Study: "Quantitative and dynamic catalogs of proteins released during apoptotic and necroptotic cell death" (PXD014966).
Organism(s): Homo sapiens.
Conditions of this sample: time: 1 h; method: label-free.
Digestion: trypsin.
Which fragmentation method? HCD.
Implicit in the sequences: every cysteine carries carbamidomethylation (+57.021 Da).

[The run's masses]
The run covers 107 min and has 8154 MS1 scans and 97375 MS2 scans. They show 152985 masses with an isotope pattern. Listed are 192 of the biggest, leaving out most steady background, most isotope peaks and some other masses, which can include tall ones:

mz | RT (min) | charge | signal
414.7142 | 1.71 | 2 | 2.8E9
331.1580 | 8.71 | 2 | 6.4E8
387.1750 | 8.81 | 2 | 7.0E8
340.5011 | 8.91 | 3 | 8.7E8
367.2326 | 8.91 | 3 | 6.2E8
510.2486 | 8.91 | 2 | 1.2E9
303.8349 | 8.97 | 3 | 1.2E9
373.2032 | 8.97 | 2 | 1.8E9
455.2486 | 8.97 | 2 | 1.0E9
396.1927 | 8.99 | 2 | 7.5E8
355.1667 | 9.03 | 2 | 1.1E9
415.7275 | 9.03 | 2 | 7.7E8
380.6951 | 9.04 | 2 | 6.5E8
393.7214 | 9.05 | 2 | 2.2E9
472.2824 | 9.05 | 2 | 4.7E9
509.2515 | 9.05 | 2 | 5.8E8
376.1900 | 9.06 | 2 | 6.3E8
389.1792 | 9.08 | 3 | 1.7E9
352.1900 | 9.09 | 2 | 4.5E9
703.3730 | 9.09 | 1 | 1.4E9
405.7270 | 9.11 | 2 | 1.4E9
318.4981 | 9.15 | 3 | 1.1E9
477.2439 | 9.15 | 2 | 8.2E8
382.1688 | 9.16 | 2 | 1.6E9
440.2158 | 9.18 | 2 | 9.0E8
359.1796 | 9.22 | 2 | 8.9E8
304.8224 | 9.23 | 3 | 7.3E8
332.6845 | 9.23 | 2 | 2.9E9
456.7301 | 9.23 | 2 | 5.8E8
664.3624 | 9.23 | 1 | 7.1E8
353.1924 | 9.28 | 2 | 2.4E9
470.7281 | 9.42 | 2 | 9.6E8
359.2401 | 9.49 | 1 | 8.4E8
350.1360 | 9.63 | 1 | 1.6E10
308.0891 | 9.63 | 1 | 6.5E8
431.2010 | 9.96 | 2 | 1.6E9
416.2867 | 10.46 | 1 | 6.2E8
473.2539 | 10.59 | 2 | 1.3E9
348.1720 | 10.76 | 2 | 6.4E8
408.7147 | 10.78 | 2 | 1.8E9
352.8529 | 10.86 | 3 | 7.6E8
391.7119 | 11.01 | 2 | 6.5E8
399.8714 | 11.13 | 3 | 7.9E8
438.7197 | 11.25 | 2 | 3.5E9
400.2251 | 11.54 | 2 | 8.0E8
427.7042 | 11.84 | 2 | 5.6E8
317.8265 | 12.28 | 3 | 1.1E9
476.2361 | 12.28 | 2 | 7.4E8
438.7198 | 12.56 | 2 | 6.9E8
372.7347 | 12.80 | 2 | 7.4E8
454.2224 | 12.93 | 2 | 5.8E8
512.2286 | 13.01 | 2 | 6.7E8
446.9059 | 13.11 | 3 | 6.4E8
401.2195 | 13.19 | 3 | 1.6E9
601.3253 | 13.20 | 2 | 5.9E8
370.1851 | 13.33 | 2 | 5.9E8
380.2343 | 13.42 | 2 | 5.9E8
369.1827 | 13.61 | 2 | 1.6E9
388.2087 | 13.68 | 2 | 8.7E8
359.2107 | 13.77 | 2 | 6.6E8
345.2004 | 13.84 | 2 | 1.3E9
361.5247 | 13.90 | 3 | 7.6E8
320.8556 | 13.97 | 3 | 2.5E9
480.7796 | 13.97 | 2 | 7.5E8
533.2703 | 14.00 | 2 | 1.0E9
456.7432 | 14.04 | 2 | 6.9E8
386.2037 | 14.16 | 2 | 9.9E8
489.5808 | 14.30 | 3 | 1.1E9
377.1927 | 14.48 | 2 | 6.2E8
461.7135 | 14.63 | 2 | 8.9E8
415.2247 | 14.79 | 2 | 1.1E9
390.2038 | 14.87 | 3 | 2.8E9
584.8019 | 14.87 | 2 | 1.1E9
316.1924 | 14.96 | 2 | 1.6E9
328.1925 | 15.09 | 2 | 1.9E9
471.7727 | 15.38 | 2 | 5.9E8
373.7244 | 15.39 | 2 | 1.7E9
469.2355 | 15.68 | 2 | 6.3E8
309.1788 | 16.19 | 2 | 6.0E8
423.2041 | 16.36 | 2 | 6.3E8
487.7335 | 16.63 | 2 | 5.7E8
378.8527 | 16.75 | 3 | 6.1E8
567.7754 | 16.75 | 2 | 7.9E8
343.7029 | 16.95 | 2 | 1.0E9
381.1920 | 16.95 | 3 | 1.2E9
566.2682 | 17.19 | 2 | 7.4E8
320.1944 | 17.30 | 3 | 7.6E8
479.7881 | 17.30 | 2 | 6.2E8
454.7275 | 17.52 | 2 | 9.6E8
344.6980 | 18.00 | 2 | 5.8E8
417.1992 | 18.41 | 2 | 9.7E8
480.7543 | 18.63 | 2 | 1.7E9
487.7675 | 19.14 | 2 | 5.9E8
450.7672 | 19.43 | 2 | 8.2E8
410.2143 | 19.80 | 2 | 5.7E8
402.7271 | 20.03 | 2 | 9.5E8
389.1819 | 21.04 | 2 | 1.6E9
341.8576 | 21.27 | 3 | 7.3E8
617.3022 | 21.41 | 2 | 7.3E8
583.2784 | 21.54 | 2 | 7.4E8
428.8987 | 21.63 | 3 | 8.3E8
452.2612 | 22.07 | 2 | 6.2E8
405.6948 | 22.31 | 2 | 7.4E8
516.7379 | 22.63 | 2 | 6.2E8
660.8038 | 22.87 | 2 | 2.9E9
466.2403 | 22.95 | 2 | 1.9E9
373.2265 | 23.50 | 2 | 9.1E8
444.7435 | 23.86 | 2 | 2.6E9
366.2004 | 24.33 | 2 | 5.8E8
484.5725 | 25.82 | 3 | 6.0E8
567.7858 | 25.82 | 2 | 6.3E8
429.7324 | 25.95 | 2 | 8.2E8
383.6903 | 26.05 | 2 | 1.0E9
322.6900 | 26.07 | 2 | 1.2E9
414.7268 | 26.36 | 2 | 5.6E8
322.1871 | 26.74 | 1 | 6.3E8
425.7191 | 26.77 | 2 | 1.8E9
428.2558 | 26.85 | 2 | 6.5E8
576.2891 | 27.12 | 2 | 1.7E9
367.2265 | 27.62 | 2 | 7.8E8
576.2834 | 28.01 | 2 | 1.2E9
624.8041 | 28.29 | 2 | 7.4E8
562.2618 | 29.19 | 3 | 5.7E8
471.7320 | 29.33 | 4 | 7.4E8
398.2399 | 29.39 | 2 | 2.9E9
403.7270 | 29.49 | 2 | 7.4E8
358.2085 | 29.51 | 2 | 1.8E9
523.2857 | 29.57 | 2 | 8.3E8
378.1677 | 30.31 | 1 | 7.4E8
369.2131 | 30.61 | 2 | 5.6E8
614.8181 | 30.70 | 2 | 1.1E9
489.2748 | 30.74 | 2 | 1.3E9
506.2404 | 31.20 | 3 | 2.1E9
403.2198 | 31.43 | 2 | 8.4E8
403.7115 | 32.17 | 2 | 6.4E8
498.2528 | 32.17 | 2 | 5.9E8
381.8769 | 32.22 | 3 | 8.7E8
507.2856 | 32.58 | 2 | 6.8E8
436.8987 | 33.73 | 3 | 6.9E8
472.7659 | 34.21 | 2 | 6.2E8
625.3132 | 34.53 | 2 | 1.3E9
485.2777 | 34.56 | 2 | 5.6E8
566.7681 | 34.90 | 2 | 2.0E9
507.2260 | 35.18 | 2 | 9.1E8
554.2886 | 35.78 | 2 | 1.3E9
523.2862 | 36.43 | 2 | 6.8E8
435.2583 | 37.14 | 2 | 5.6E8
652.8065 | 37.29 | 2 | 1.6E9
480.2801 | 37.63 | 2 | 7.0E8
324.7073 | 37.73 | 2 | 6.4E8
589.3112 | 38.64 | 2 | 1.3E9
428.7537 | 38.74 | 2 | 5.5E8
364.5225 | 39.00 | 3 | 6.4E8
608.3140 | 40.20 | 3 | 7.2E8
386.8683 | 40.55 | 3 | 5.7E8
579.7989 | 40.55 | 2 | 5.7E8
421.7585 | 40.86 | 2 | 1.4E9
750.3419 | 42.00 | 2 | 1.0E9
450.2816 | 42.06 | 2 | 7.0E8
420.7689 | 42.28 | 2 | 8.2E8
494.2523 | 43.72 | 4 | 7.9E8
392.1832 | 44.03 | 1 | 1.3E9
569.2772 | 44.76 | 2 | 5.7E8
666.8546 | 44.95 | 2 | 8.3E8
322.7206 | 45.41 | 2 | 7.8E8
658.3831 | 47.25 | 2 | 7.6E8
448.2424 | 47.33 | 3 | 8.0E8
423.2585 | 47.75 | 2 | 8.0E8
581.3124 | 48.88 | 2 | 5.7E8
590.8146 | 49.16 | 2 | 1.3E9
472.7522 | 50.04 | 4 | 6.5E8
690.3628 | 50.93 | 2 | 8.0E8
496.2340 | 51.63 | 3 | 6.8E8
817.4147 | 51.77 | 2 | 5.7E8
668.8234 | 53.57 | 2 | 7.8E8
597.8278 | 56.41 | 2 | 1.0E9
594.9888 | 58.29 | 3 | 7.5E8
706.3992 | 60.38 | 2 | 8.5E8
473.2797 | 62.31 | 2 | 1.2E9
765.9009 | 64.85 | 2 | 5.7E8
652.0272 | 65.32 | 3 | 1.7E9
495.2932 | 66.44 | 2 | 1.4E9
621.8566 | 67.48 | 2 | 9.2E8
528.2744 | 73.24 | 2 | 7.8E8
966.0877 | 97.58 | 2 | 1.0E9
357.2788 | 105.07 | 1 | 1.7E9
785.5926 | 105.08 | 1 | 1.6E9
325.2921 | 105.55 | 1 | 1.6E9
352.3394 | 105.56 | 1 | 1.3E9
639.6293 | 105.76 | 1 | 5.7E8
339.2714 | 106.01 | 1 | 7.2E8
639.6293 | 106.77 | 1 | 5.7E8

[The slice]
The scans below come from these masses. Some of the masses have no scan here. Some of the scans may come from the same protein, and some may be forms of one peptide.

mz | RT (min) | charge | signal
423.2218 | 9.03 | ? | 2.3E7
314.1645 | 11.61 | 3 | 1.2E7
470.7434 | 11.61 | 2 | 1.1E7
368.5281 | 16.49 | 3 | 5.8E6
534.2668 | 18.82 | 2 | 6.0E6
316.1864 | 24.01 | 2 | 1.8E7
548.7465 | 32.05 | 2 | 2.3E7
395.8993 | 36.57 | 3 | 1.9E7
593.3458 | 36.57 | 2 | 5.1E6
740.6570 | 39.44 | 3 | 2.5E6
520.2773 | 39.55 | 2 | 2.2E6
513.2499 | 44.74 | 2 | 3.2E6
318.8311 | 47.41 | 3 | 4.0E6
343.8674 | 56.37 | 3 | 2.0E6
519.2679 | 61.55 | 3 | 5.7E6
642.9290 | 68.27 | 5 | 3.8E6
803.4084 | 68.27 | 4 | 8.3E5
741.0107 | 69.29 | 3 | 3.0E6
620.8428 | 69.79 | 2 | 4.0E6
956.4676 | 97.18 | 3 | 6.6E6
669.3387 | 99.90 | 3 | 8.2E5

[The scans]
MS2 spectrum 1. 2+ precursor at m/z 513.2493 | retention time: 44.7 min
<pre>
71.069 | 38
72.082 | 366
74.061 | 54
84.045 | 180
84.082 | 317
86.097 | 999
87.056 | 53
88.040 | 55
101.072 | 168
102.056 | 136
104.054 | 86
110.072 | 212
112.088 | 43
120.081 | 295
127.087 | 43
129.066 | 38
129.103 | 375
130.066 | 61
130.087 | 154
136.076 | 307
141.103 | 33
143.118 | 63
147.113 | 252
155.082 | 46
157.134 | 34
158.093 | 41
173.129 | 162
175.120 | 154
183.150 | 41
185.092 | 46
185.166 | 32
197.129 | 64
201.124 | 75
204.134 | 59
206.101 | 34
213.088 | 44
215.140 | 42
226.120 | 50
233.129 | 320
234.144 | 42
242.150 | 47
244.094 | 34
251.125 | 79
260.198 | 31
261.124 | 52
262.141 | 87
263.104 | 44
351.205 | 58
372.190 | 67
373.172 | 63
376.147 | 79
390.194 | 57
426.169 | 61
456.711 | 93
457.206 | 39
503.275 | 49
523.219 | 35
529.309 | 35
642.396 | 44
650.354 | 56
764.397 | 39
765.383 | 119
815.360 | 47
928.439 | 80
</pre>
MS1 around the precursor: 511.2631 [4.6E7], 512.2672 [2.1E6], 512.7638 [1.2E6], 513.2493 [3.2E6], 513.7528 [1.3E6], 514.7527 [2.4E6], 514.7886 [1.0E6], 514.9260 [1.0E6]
Proposed peptides:
1. PYDFIQDK: highly likely
Peak annotations: 86.097 -> L/I immonium | 129.103 -> y1-H2O | 233.129 -> a2 | 84.082 -> K-NH3 immonium | 136.076 -> Y immonium | 120.081 -> F immonium | 147.113 -> y1 | 84.045 -> Q-NH3 immonium | 101.072 -> Q immonium | 130.087 -> y1-NH3 | 765.383 -> y6 | 262.141 -> y2 | 928.439 -> y7 | 376.147 -> b3 | 372.190 -> y3-H2O | 373.172 -> y3-NH3 | 426.169 -> int(YDF) | 390.194 -> y3 | 650.354 -> y5 | 88.040 -> D immonium | 261.124 -> b2 | 503.275 -> y4 | 242.150 -> int(IQ) | 263.104 -> int(DF) | 523.219 -> b4 | 244.094 -> int(QD)

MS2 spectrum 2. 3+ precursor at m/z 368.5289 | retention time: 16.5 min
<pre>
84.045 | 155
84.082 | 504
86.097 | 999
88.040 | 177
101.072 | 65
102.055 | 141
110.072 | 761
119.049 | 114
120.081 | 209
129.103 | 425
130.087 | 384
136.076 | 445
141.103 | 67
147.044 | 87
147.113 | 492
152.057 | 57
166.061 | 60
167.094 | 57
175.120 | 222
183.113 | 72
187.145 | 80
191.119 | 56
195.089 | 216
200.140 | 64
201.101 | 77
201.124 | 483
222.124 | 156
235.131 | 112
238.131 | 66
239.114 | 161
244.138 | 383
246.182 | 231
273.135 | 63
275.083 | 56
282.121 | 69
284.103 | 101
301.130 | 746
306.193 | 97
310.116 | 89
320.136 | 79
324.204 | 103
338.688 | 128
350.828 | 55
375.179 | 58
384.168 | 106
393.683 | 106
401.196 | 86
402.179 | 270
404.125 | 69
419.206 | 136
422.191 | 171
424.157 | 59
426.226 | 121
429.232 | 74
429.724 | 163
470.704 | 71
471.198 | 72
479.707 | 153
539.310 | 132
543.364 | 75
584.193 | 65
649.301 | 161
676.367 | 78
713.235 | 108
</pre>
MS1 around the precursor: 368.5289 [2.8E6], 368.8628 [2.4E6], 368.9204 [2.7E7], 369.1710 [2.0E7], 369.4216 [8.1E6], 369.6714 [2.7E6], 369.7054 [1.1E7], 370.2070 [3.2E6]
Proposed peptides:
1. DLQAHINHR: highly likely
Source protein: E3 ubiquitin-protein ligase Hakai (CBLL1, Q75N03)
Peak annotations: 86.097 -> L/I immonium | 110.072 -> H immonium | 201.124 -> a2 | 175.120 -> y1 | 88.040 -> a1 | 429.724 -> y7-NH3^2+ | 84.045 -> Q-NH3 immonium | 539.310 -> y4 | 338.688 -> y5^2+ | 426.226 -> y3 | 676.367 -> y5 | 101.072 -> Q immonium

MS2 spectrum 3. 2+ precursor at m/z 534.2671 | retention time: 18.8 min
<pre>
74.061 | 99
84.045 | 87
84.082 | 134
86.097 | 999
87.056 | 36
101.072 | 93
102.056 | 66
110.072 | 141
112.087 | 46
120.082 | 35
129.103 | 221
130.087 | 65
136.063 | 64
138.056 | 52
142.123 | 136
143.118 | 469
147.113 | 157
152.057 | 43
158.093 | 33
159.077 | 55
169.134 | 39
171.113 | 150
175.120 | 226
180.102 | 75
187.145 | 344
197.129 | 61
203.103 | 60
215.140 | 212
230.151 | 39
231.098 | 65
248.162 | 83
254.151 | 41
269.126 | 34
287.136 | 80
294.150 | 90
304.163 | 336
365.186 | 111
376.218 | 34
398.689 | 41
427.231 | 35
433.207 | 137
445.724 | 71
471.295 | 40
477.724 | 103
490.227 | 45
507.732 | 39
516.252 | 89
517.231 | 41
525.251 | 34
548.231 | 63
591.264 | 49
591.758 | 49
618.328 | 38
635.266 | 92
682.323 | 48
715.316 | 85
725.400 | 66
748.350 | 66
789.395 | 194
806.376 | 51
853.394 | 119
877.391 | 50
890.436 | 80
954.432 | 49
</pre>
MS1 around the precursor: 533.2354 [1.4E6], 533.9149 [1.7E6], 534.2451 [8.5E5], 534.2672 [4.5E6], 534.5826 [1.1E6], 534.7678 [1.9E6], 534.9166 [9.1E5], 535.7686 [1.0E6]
Proposed peptides:
1. ITGNM(ox)GLAM(ox)K: almost certain
Source protein: Sterol carrier protein 2 (SCP2, P22307)
Peak annotations: 86.097 -> L/I immonium | 187.145 -> a2 | 129.103 -> y1-H2O | 215.140 -> b2 | 789.395 -> y8-CH4SO | 147.113 -> y1 | 84.082 -> K-NH3 immonium | 853.394 -> y8 | 365.186 -> y3 | 477.724 -> y9^2+ | 74.061 -> T immonium | 294.150 -> y2 | 445.724 -> y9-CH4SO^2+ | 130.087 -> y1-NH3 | 197.129 -> b2-H2O | 682.323 -> y6 | 398.689 -> y7^2+ | 254.151 -> b3-H2O | 471.295 -> y5-CH4SO | 230.151 -> y2-CH4SO | 618.328 -> y6-CH4SO | 87.056 -> N immonium

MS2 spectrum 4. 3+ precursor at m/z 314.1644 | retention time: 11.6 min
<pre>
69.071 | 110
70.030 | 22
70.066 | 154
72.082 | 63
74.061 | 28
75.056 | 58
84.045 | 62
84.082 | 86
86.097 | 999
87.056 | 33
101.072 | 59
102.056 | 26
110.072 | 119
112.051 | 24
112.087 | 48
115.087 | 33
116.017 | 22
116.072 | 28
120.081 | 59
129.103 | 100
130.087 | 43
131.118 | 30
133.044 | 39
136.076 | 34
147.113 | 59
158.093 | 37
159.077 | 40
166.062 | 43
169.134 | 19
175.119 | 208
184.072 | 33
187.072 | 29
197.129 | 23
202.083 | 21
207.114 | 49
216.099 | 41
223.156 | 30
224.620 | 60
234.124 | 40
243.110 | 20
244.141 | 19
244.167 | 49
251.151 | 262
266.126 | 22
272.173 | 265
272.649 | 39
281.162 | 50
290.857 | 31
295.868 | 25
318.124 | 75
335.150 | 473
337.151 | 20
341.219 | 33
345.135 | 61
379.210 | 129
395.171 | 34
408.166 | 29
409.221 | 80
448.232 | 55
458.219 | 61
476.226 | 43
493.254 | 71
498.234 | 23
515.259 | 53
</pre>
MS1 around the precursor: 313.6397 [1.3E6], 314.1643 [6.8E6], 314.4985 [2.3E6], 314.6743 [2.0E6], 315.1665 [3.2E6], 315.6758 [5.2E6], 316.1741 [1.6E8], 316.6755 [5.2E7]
Proposed peptides:
1. LHQNICR: highly likely
Source protein: Phenylalanine--tRNA ligase beta subunit (FARSB, Q9NSD9)
Peak annotations: 86.097 -> L/I immonium | 335.150 -> y2 | 251.151 -> b2 | 175.119 -> y1 | 379.210 -> b3 | 110.072 -> H immonium | 318.124 -> y2-NH3 | 493.254 -> b4 | 84.045 -> Q-NH3 immonium | 224.620 -> y3^2+ | 101.072 -> Q immonium | 448.232 -> y3 | 112.087 -> R-NH3 immonium | 476.226 -> b4-NH3 | 133.044 -> C(cam) immonium | 158.093 -> y1-NH3 | 87.056 -> N immonium | 223.156 -> a2 | 266.126 -> int(HQ) | 243.110 -> int(QN)

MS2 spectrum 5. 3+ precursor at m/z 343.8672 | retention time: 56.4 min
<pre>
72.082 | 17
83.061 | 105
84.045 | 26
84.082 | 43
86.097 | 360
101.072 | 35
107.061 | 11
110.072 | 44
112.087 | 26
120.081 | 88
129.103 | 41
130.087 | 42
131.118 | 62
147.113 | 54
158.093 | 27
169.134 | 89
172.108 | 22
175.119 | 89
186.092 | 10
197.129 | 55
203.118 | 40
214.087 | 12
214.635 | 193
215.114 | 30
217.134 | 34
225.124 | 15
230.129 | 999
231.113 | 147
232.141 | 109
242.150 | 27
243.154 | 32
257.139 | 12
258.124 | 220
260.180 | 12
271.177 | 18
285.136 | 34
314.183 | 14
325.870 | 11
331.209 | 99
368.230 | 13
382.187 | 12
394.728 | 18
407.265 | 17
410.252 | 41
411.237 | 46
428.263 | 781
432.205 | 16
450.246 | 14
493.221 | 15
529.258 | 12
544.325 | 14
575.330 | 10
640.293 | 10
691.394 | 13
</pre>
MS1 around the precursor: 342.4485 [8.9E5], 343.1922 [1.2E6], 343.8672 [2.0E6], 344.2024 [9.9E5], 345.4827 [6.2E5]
Proposed peptides:
1. IQPFHFIK: almost certain
Source protein: F-box only protein 22 (FBXO22, Q8NEZ5)
Peak annotations: 86.097 -> L/I immonium | 120.081 -> F immonium | 147.113 -> y1 | 110.072 -> H immonium | 84.082 -> K-NH3 immonium | 130.087 -> y1-NH3 | 129.103 -> y1-H2O | 101.072 -> Q immonium | 242.150 -> b2 | 84.045 -> Q-NH3 immonium | 394.728 -> y6^2+ | 407.265 -> y3 | 225.124 -> b2-NH3 | 544.325 -> y4 | 450.246 -> y7-NH3^2+ | 691.394 -> y5

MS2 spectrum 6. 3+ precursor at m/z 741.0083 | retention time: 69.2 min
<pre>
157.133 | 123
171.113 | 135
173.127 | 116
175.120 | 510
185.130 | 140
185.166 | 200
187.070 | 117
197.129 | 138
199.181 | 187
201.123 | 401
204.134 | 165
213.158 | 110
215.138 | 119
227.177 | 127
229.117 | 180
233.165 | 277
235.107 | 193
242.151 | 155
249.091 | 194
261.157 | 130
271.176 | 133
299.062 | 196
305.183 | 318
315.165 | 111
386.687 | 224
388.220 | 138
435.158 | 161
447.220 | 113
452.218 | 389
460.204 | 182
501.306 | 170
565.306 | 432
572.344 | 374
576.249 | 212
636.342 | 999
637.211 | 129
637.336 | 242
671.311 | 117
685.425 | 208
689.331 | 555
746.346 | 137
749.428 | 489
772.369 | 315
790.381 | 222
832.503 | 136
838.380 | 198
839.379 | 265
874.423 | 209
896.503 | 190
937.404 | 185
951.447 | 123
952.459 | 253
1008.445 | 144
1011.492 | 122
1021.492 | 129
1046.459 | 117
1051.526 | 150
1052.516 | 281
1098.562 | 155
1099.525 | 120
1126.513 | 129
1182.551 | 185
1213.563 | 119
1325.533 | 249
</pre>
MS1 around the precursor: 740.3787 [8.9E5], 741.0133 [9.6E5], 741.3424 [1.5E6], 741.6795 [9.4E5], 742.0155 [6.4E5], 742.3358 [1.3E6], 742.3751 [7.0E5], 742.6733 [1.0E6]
Proposed peptides:
1. KADCTITM(ox)ADSDFLALM(ox)TGK: almost certain
Source protein: Sterol carrier protein 2 (SCP2, P22307)
Peak annotations: 636.342 -> y6 | 689.331 -> b6 | 749.428 -> y7 | 565.306 -> y5 | 452.218 -> y4 | 572.344 -> y6-CH4SO | 305.183 -> y3 | 772.369 -> b7-H2O | 1325.533 -> b12 | 386.687 -> b7-H2O^2+ | 790.381 -> b7 | 576.249 -> b5 | 685.425 -> y7-CH4SO | 249.091 -> int(TM(ox)) | 896.503 -> y8 | 937.404 -> b8 | 460.204 -> b8-H2O^2+ | 501.306 -> y5-CH4SO | 204.134 -> y2 | 435.158 -> int(TM(ox)AD) | 1098.562 -> y10 | 1008.445 -> b9 | 185.130 -> int(LA) | 388.220 -> y4-CH4SO | 197.129 -> int(TI-H2O) | 157.133 -> int(LA-CO) | 1213.563 -> y11 | 215.138 -> int(TI) | 187.070 -> int(AD) | 671.311 -> b6-H2O | 315.165 -> b3

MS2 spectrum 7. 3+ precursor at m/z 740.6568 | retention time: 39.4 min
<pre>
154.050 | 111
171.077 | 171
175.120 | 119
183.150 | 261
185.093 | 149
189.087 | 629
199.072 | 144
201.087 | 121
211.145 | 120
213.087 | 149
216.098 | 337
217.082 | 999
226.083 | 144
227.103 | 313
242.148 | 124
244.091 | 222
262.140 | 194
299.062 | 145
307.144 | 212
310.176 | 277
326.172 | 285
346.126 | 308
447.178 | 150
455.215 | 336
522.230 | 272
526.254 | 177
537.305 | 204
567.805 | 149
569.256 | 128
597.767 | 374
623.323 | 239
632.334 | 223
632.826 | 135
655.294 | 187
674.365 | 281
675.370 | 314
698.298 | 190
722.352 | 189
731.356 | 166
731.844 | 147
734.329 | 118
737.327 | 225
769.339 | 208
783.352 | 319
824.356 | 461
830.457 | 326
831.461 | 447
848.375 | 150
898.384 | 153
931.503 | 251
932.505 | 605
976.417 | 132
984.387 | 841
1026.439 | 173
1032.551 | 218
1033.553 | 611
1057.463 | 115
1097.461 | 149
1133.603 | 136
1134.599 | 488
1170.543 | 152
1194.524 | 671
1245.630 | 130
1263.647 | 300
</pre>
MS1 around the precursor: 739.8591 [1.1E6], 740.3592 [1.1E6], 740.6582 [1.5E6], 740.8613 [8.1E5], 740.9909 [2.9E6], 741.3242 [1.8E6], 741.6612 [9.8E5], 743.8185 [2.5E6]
Proposed peptides:
1. NEPEVEAEQPLCSSQSQCK: almost certain
Source protein: Gem-associated protein 5 (GEMIN5, Q8TEQ6)
Peak annotations: 984.387 -> y8 | 1194.524 -> y10 | 824.356 -> y7 | 597.767 -> y10^2+ | 216.098 -> a2 | 455.215 -> int(EPEV) | 326.172 -> int(PEV) | 522.230 -> y4 | 737.327 -> y6 | 244.091 -> b2 | 307.144 -> y2 | 769.339 -> b7 | 698.298 -> b6 | 655.294 -> int(PEVEAE) | 526.254 -> int(PEVEA) | 1026.439 -> b9 | 898.384 -> b8 | 1097.461 -> y9 | 226.083 -> b2-H2O | 569.256 -> b5

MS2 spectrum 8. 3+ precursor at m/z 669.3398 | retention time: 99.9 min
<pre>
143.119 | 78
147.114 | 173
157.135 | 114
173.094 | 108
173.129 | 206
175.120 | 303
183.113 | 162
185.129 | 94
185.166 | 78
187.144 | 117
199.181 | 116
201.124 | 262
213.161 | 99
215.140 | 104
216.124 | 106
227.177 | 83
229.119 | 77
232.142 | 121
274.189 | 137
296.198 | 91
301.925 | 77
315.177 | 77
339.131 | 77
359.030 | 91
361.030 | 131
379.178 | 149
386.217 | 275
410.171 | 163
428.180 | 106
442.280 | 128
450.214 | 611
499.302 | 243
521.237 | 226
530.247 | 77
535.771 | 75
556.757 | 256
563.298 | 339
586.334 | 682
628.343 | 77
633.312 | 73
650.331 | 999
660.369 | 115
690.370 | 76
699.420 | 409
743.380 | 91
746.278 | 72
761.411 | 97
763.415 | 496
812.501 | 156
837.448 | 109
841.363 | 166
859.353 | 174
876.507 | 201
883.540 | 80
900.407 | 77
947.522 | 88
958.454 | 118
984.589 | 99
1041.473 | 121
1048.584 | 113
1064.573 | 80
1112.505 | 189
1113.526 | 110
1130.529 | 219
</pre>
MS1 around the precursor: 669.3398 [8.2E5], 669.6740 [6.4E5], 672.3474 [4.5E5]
Proposed peptides:
1. DGPSAGCTIVTALLSLAM(ox)GR: almost certain
Source protein: Lon protease homolog, mitochondrial (LONP1, P36776)
Peak annotations: 650.331 -> y6 | 586.334 -> y6-CH4SO | 450.214 -> y4 | 763.415 -> y7 | 699.420 -> y7-CH4SO | 563.298 -> y5 | 175.120 -> y1 | 386.217 -> y4-CH4SO | 201.124 -> int(VT) | 499.302 -> y5-CH4SO | 1130.529 -> b12 | 173.129 -> int(VT-CO) | 876.507 -> y8 | 1112.505 -> b12-H2O | 859.353 -> b9 | 841.363 -> b9-H2O | 410.171 -> b5-H2O | 183.113 -> int(VT-H2O) | 812.501 -> y8-CH4SO | 379.178 -> y3 | 232.142 -> y2 | 1041.473 -> b11-H2O | 187.144 -> int(TI-CO) | 199.181 -> int(LL-CO) | 157.135 -> int(AL-CO) | 1048.584 -> y10 | 173.094 -> int(TA) | 428.180 -> b5 | 215.140 -> int(TI) | 984.589 -> y10-CH4SO | 213.161 -> int(IV) | 761.411 -> y14^2+ | 185.129 -> int(AL) | 947.522 -> y9 | 227.177 -> int(LL) | 883.540 -> y9-CH4SO | 185.166 -> int(IV-CO) | 315.177 -> y3-CH4SO | 339.131 -> b4-H2O | 633.312 -> y6-NH3 | 746.278 -> b8

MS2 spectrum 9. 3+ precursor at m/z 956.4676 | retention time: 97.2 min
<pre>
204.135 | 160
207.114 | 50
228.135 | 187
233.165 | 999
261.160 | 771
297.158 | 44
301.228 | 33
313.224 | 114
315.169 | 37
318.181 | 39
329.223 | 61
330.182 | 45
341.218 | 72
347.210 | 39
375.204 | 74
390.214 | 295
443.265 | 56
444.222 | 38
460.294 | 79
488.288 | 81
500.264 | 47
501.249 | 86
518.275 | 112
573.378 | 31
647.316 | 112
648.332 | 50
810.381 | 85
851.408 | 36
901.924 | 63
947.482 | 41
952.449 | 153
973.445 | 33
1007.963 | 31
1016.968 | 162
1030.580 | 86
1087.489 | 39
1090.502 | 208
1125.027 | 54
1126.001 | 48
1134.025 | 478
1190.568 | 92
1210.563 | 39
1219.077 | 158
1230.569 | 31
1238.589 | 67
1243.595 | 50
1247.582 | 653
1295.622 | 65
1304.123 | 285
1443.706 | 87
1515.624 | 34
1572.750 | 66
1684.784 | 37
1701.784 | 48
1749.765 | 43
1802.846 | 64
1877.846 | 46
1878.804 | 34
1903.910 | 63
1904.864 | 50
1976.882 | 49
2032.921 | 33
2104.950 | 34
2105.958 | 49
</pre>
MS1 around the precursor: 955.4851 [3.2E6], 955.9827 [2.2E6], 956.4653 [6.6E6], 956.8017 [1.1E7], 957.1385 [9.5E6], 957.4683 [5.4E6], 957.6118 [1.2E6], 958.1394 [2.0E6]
Proposed peptides:
1. LFIGGLSFETTEESLRNYYEQWGK: almost certain
Source protein: Heterogeneous nuclear ribonucleoproteins A2/B1 (HNRNPA2B1, P22626)
Peak annotations: 233.165 -> a2 | 261.160 -> b2 | 1247.582 -> y21^2+ | 1134.025 -> y18^2+ | 390.214 -> y3 | 1304.123 -> y22^2+ | 1090.502 -> y17^2+ | 228.135 -> int(IGG) | 1016.968 -> y16^2+ | 204.135 -> y2 | 1219.077 -> y20^2+ | 952.449 -> y15^2+ | 518.275 -> y4 | 647.316 -> y5 | 1190.568 -> y19^2+ | 1443.706 -> y11 | 501.249 -> y4-NH3 | 810.381 -> y6 | 488.288 -> b5 | 460.294 -> a5 | 375.204 -> int(FIGG) | 341.218 -> int(IGGL) | 1238.589 -> y21-H2O^2+ | 1572.750 -> y12 | 1295.622 -> y22-NH3^2+ | 1802.846 -> y14 | 901.924 -> y14^2+ | 1243.595 -> y9 | 1701.784 -> y13 | 500.264 -> y4-H2O | 1087.489 -> y8 | 1210.563 -> y20-NH3^2+ | 318.181 -> int(FIG) | 315.169 -> int(GGLS) | 851.408 -> y13^2+ | 2032.921 -> y16 | 973.445 -> y7 | 1007.963 -> y16-H2O^2+

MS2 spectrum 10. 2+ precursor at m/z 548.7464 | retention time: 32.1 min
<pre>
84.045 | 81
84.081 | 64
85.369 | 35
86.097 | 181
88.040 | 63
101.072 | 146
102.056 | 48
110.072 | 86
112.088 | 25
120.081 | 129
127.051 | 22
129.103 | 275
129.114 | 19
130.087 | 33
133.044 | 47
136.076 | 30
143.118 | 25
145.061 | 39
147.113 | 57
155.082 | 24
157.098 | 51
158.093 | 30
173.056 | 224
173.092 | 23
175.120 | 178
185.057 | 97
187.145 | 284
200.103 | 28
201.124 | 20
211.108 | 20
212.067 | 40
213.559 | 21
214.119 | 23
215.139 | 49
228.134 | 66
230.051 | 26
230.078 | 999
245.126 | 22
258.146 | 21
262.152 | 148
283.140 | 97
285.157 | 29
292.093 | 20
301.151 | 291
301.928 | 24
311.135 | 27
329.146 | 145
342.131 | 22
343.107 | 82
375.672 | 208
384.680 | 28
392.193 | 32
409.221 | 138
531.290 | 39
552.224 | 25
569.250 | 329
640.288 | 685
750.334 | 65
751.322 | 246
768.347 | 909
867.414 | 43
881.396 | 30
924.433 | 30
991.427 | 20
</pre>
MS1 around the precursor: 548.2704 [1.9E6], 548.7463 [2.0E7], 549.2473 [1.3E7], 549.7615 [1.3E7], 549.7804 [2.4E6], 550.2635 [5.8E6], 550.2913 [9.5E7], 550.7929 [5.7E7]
Proposed peptides:
1. DGGVQACFSR: almost certain
Source protein: Guanine nucleotide-binding protein G(i) subunit alpha-3 (GNAI3, P08754)
Peak annotations: 230.078 -> b3 | 768.347 -> y6 | 640.288 -> y5 | 569.250 -> y4 | 301.151 -> a4 | 129.103 -> int(GV-CO) | 751.322 -> y6-NH3 | 173.056 -> b2 | 375.672 -> y6-H2O^2+ | 175.120 -> y1 | 262.152 -> y2 | 101.072 -> Q immonium | 329.146 -> b4 | 409.221 -> y3 | 120.081 -> F immonium | 84.045 -> Q-NH3 immonium | 228.134 -> int(VQ) | 750.334 -> y6-H2O | 88.040 -> a1 | 157.098 -> int(GV) | 133.044 -> C(cam) immonium | 867.414 -> y7 | 212.067 -> b3-H2O | 145.061 -> a2 | 392.193 -> y3-NH3 | 924.433 -> y8 | 158.093 -> y1-NH3 | 285.157 -> int(GVQ) | 384.680 -> y6^2+ | 200.103 -> int(QA) | 311.135 -> b4-H2O | 552.224 -> y4-NH3 | 112.088 -> R-NH3 immonium | 214.119 -> int(GGV) | 245.126 -> y2-NH3 | 129.114 -> R immonium

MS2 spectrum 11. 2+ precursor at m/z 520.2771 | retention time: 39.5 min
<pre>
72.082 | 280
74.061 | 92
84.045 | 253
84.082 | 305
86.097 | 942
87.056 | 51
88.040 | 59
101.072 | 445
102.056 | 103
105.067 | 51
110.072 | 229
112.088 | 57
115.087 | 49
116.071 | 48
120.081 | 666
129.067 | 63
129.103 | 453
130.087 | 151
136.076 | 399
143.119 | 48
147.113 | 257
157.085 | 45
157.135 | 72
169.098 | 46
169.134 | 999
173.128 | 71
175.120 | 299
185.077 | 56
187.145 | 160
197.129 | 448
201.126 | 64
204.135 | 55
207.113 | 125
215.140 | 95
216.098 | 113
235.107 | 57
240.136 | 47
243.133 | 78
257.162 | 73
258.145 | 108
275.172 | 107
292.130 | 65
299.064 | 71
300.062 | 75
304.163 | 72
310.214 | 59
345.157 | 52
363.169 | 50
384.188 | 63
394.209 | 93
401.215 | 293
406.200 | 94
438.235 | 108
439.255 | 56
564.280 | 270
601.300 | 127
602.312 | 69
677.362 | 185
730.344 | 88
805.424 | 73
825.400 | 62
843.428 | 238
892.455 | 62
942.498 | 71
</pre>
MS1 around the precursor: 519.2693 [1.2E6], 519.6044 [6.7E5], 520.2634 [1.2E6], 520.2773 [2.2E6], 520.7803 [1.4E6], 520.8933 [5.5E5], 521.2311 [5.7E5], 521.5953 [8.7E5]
Proposed peptides:
1. PVLEYYQK: almost certain
Source protein: GTP:AMP phosphotransferase AK3, mitochondrial (AK3, Q9UIJ7)
Peak annotations: 169.134 -> a2 | 86.097 -> L/I immonium | 129.103 -> y1-H2O | 197.129 -> b2 | 101.072 -> Q immonium | 136.076 -> Y immonium | 84.082 -> K-NH3 immonium | 72.082 -> V immonium | 147.113 -> y1 | 84.045 -> E-H2O immonium | 843.428 -> y6 | 130.087 -> y1-NH3 | 601.300 -> y4 | 258.145 -> y2-NH3 | 438.235 -> y3 | 275.172 -> y2 | 102.056 -> E immonium | 215.140 -> int(LE-CO) | 406.200 -> int(LEY) | 730.344 -> y5 | 243.133 -> int(LE) | 257.162 -> y2-H2O | 942.498 -> y7 | 292.130 -> int(YQ) | 310.214 -> b3 | 439.255 -> b4

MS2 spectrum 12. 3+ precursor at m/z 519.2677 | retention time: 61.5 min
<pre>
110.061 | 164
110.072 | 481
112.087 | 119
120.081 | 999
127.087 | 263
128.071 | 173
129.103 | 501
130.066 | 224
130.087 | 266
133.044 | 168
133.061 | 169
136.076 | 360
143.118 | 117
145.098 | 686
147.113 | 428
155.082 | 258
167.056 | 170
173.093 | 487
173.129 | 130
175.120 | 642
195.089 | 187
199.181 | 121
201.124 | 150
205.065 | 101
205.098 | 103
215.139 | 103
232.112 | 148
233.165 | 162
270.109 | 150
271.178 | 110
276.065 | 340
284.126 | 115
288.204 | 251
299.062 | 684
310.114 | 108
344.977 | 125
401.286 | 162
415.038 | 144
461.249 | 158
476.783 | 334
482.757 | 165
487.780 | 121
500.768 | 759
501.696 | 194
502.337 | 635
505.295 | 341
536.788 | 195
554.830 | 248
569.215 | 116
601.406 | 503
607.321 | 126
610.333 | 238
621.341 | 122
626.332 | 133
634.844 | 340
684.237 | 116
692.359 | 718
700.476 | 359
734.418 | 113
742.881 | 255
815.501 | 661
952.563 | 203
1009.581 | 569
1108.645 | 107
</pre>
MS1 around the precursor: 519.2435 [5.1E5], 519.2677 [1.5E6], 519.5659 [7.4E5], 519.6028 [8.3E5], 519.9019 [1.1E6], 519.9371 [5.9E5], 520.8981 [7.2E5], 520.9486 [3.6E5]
Proposed peptides:
1. ATDCVGHDVVTLLR: almost certain
Source protein: Hexokinase-1 (HK1, P19367)
Peak annotations: 692.359 -> y12^2+ | 145.098 -> a2 | 815.501 -> y7 | 175.120 -> y1 | 502.337 -> y4 | 1009.581 -> y9 | 601.406 -> y5 | 173.093 -> b2 | 110.072 -> H immonium | 700.476 -> y6 | 505.295 -> y9^2+ | 634.844 -> y11^2+ | 276.065 -> int(DC) | 476.783 -> y8^2+ | 155.082 -> b2-H2O | 742.881 -> y13^2+ | 288.204 -> y2 | 554.830 -> y10^2+ | 952.563 -> y8 | 195.089 -> int(GH) | 133.044 -> C(cam) immonium | 401.286 -> y3 | 201.124 -> int(VT) | 270.109 -> b3-H2O | 626.332 -> y11-NH3^2+ | 173.129 -> int(VT-CO) | 112.087 -> R-NH3 immonium | 271.178 -> y2-NH3 | 310.114 -> int(GHD) | 1108.645 -> y10 | 215.139 -> int(TL)

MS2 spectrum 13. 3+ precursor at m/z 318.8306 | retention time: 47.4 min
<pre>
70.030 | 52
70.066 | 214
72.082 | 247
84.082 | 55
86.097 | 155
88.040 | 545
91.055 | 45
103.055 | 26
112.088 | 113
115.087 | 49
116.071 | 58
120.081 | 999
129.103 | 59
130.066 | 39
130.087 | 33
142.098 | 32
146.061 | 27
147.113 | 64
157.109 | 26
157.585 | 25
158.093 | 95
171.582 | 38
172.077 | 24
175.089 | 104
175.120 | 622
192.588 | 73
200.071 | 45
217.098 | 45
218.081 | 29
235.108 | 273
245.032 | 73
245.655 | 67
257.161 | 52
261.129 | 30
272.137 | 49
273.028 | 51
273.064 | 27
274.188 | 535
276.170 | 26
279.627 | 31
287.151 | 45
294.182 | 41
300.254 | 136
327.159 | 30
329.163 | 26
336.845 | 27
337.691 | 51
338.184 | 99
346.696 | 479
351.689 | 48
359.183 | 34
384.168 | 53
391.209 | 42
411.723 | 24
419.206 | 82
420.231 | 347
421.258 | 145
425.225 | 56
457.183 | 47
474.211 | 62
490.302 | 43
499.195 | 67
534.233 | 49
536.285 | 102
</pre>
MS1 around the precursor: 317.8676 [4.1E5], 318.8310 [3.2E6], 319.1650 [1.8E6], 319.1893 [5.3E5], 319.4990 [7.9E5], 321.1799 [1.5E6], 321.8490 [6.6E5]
Proposed peptides:
1. DFRDFVR: almost certain
Source protein: Inactive C-alpha-formylglycine-generating enzyme 2 (SUMF2, Q8NBJ7)
Peak annotations: 120.081 -> F immonium | 175.120 -> y1 | 88.040 -> a1 | 274.188 -> y2 | 346.696 -> y5^2+ | 420.231 -> y6^2+ | 235.108 -> a2 | 72.082 -> V immonium | 421.258 -> y3 | 112.088 -> R-NH3 immonium | 536.285 -> y4 | 338.184 -> y5-NH3^2+ | 158.093 -> y1-NH3 | 419.206 -> b3 | 257.161 -> y2-NH3 | 337.691 -> y5-H2O^2+ | 534.233 -> b4 | 272.137 -> int(RD) | 391.209 -> a3 | 157.109 -> y1-H2O

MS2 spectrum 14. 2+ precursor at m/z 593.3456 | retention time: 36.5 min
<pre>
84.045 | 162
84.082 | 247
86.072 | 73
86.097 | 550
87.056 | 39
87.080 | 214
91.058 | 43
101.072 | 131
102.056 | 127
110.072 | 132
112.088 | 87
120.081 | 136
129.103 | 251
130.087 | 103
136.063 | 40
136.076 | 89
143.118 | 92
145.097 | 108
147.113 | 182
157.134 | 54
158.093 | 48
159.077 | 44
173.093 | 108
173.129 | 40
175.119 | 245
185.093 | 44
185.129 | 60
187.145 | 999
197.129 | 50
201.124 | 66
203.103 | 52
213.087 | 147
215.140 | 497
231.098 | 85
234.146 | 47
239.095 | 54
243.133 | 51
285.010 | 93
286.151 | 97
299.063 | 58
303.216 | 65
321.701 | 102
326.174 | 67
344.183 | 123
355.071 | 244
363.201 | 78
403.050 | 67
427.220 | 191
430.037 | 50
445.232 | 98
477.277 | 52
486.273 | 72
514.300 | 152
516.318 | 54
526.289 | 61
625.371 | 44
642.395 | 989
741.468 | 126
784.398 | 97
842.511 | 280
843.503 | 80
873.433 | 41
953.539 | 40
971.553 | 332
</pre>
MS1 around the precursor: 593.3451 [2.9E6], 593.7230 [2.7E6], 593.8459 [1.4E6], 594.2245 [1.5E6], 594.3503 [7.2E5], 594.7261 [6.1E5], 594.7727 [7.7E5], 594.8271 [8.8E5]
Proposed peptides:
1. TLETVPLERK: almost certain
Source protein: Heterogeneous nuclear ribonucleoproteins A2/B1 (HNRNPA2B1, P22626)
Peak annotations: 187.145 -> a2 | 642.395 -> y5 | 86.097 -> L/I immonium | 215.140 -> b2 | 971.553 -> y8 | 842.511 -> y7 | 129.103 -> y1-H2O | 84.082 -> K-NH3 immonium | 427.220 -> b4-H2O | 147.113 -> y1 | 84.045 -> E-H2O immonium | 213.087 -> int(ET-H2O) | 102.056 -> E immonium | 741.468 -> y6 | 344.183 -> b3 | 130.087 -> y1-NH3 | 321.701 -> y5^2+ | 445.232 -> b4 | 286.151 -> int(ER) | 112.088 -> R-NH3 immonium | 231.098 -> int(ET) | 326.174 -> b3-H2O | 201.124 -> int(TV) | 303.216 -> y2 | 526.289 -> b5-H2O | 203.103 -> int(ET-CO) | 477.277 -> y8-H2O^2+ | 243.133 -> int(LE) | 197.129 -> b2-H2O | 625.371 -> y5-NH3 | 953.539 -> y8-H2O | 173.129 -> int(TV-CO)

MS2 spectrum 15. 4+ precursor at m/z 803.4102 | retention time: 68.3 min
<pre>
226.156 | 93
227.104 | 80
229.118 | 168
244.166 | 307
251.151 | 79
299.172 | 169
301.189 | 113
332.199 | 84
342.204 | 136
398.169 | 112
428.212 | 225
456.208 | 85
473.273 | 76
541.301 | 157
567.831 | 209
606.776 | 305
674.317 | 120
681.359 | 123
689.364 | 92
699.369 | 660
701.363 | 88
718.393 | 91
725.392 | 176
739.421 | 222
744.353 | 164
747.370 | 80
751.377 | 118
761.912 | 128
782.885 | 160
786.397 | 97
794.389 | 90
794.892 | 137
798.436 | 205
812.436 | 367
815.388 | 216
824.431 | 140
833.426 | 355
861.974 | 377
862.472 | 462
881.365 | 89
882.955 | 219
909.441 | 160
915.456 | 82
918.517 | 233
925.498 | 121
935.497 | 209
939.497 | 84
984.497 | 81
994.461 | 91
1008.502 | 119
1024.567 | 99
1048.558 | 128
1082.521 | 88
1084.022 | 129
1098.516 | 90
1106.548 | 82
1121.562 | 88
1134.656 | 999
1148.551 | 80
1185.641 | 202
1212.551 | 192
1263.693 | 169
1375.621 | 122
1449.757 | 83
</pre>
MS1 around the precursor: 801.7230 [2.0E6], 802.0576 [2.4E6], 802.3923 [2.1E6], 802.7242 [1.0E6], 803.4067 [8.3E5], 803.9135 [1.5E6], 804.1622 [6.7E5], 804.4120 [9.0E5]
Proposed peptides:
1. AFLM(ox)QHAPANDYLVTSHIHLHVPEGATPK: almost certain
Source protein: Lon protease homolog, mitochondrial (LONP1, P36776)
Peak annotations: 699.369 -> y7 | 862.472 -> y16^2+ iso1 | 861.974 -> y16^2+ | 812.436 -> y15^2+ | 244.166 -> y2 | 606.776 -> b11^2+ | 918.517 -> y17^2+ | 815.388 -> b7 | 935.497 -> y9 | 798.436 -> y8 | 1185.641 -> y11 | 1212.551 -> b11 | 744.353 -> b6 | 794.892 -> b14^2+ iso1 | 761.912 -> y14^2+ | 681.359 -> y7-H2O | 1375.621 -> b12 | 674.317 -> int(PANDYL) | 398.169 -> int(PAND) | 226.156 -> y2-H2O | 718.393 -> y13^2+ | 794.389 -> b14^2+ | 456.208 -> int(PEGAT) | 332.199 -> b3 | 1148.551 -> b11-CH4SO | 473.273 -> y5

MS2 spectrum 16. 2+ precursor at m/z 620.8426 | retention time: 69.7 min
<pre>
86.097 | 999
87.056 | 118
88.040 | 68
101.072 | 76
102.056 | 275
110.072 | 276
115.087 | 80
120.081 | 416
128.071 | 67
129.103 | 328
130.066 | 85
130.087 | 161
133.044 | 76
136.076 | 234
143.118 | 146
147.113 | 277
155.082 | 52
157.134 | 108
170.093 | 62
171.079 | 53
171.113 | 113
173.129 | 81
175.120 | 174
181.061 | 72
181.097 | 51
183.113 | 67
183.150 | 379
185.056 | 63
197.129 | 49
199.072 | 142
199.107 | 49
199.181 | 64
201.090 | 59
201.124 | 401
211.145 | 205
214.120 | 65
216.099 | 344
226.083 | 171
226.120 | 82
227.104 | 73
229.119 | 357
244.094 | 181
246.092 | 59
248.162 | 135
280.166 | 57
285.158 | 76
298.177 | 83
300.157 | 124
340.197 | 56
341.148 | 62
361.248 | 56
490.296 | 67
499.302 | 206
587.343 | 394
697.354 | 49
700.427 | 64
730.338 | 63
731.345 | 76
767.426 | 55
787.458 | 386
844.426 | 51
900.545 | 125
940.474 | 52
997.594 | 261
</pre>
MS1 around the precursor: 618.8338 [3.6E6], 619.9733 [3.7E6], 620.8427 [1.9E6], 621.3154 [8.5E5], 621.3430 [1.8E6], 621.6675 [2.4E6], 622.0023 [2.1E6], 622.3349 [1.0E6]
Proposed peptides:
1. NEPLSLPELTK: almost certain
Source protein: Gem-associated protein 5 (GEMIN5, Q8TEQ6)
Peak annotations: 86.097 -> L/I immonium | 201.124 -> int(LS) | 587.343 -> y5 | 787.458 -> y7 | 183.150 -> int(PL-CO) | 216.099 -> a2 | 129.103 -> y1-H2O | 147.113 -> y1 | 102.056 -> E immonium | 997.594 -> y9 | 499.302 -> y9^2+ | 211.145 -> int(PL) | 244.094 -> b2 | 226.083 -> b2-H2O | 130.087 -> y1-NH3 | 248.162 -> y2 | 900.545 -> y8 | 87.056 -> a1 | 298.177 -> int(PLS) | 173.129 -> int(LS-CO) | 227.104 -> int(EP) | 490.296 -> y4 | 183.113 -> int(LS-H2O) | 700.427 -> y6 | 341.148 -> b3 | 280.166 -> int(PLS-H2O) | 361.248 -> y3 | 199.107 -> int(EP-CO)

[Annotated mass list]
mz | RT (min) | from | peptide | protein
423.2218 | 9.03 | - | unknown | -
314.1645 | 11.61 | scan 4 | LHQNICR | FARSB
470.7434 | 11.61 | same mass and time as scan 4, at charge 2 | LHQNICR | FARSB
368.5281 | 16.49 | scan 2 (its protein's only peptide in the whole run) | DLQAHINHR | CBLL1 (rests on one peptide)
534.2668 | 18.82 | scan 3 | ITGNM(ox)GLAM(ox)K | SCP2
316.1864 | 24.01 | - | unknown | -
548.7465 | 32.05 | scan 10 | DGGVQACFSR | GNAI3
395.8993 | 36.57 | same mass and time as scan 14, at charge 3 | TLETVPLERK | HNRNPA2B1
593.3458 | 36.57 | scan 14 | TLETVPLERK | HNRNPA2B1
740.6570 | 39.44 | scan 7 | NEPEVEAEQPLCSSQSQCK | GEMIN5
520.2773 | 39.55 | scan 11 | PVLEYYQK | AK3
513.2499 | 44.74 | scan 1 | PYDFIQDK | -
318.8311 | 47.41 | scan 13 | DFRDFVR | SUMF2
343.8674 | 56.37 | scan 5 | IQPFHFIK | FBXO22
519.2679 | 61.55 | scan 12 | ATDCVGHDVVTLLR | HK1
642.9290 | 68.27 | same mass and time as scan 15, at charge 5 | AFLM(ox)QHAPANDYLVTSHIHLHVPEGATPK | LONP1
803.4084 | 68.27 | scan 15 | AFLM(ox)QHAPANDYLVTSHIHLHVPEGATPK | LONP1
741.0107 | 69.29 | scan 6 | KADCTITM(ox)ADSDFLALM(ox)TGK | SCP2
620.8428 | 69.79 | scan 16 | NEPLSLPELTK | GEMIN5
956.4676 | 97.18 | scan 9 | LFIGGLSFETTEESLRNYYEQWGK | HNRNPA2B1
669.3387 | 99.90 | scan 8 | DGPSAGCTIVTALLSLAM(ox)GR | LONP1

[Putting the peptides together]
- Scans 3 and 6: 2 peptides of Sterol carrier protein 2 (SCP2, P22307). These scans cover residues 492-511 and 525-534 of its 547 residues.
- Scans 7 and 16: 2 peptides of Gem-associated protein 5 (GEMIN5, Q8TEQ6). These scans cover residues 1404-1422 and 1426-1436 of its 1508 residues.
- Scans 8 and 15: 2 peptides of Lon protease homolog, mitochondrial (LONP1, P36776). These scans cover residues 823-871 of its 959 residues.
- Scans 9 and 14: 2 peptides of Heterogeneous nuclear ribonucleoproteins A2/B1 (HNRNPA2B1, P22626). These scans cover residues 4-13 and 23-46 of its 353 residues.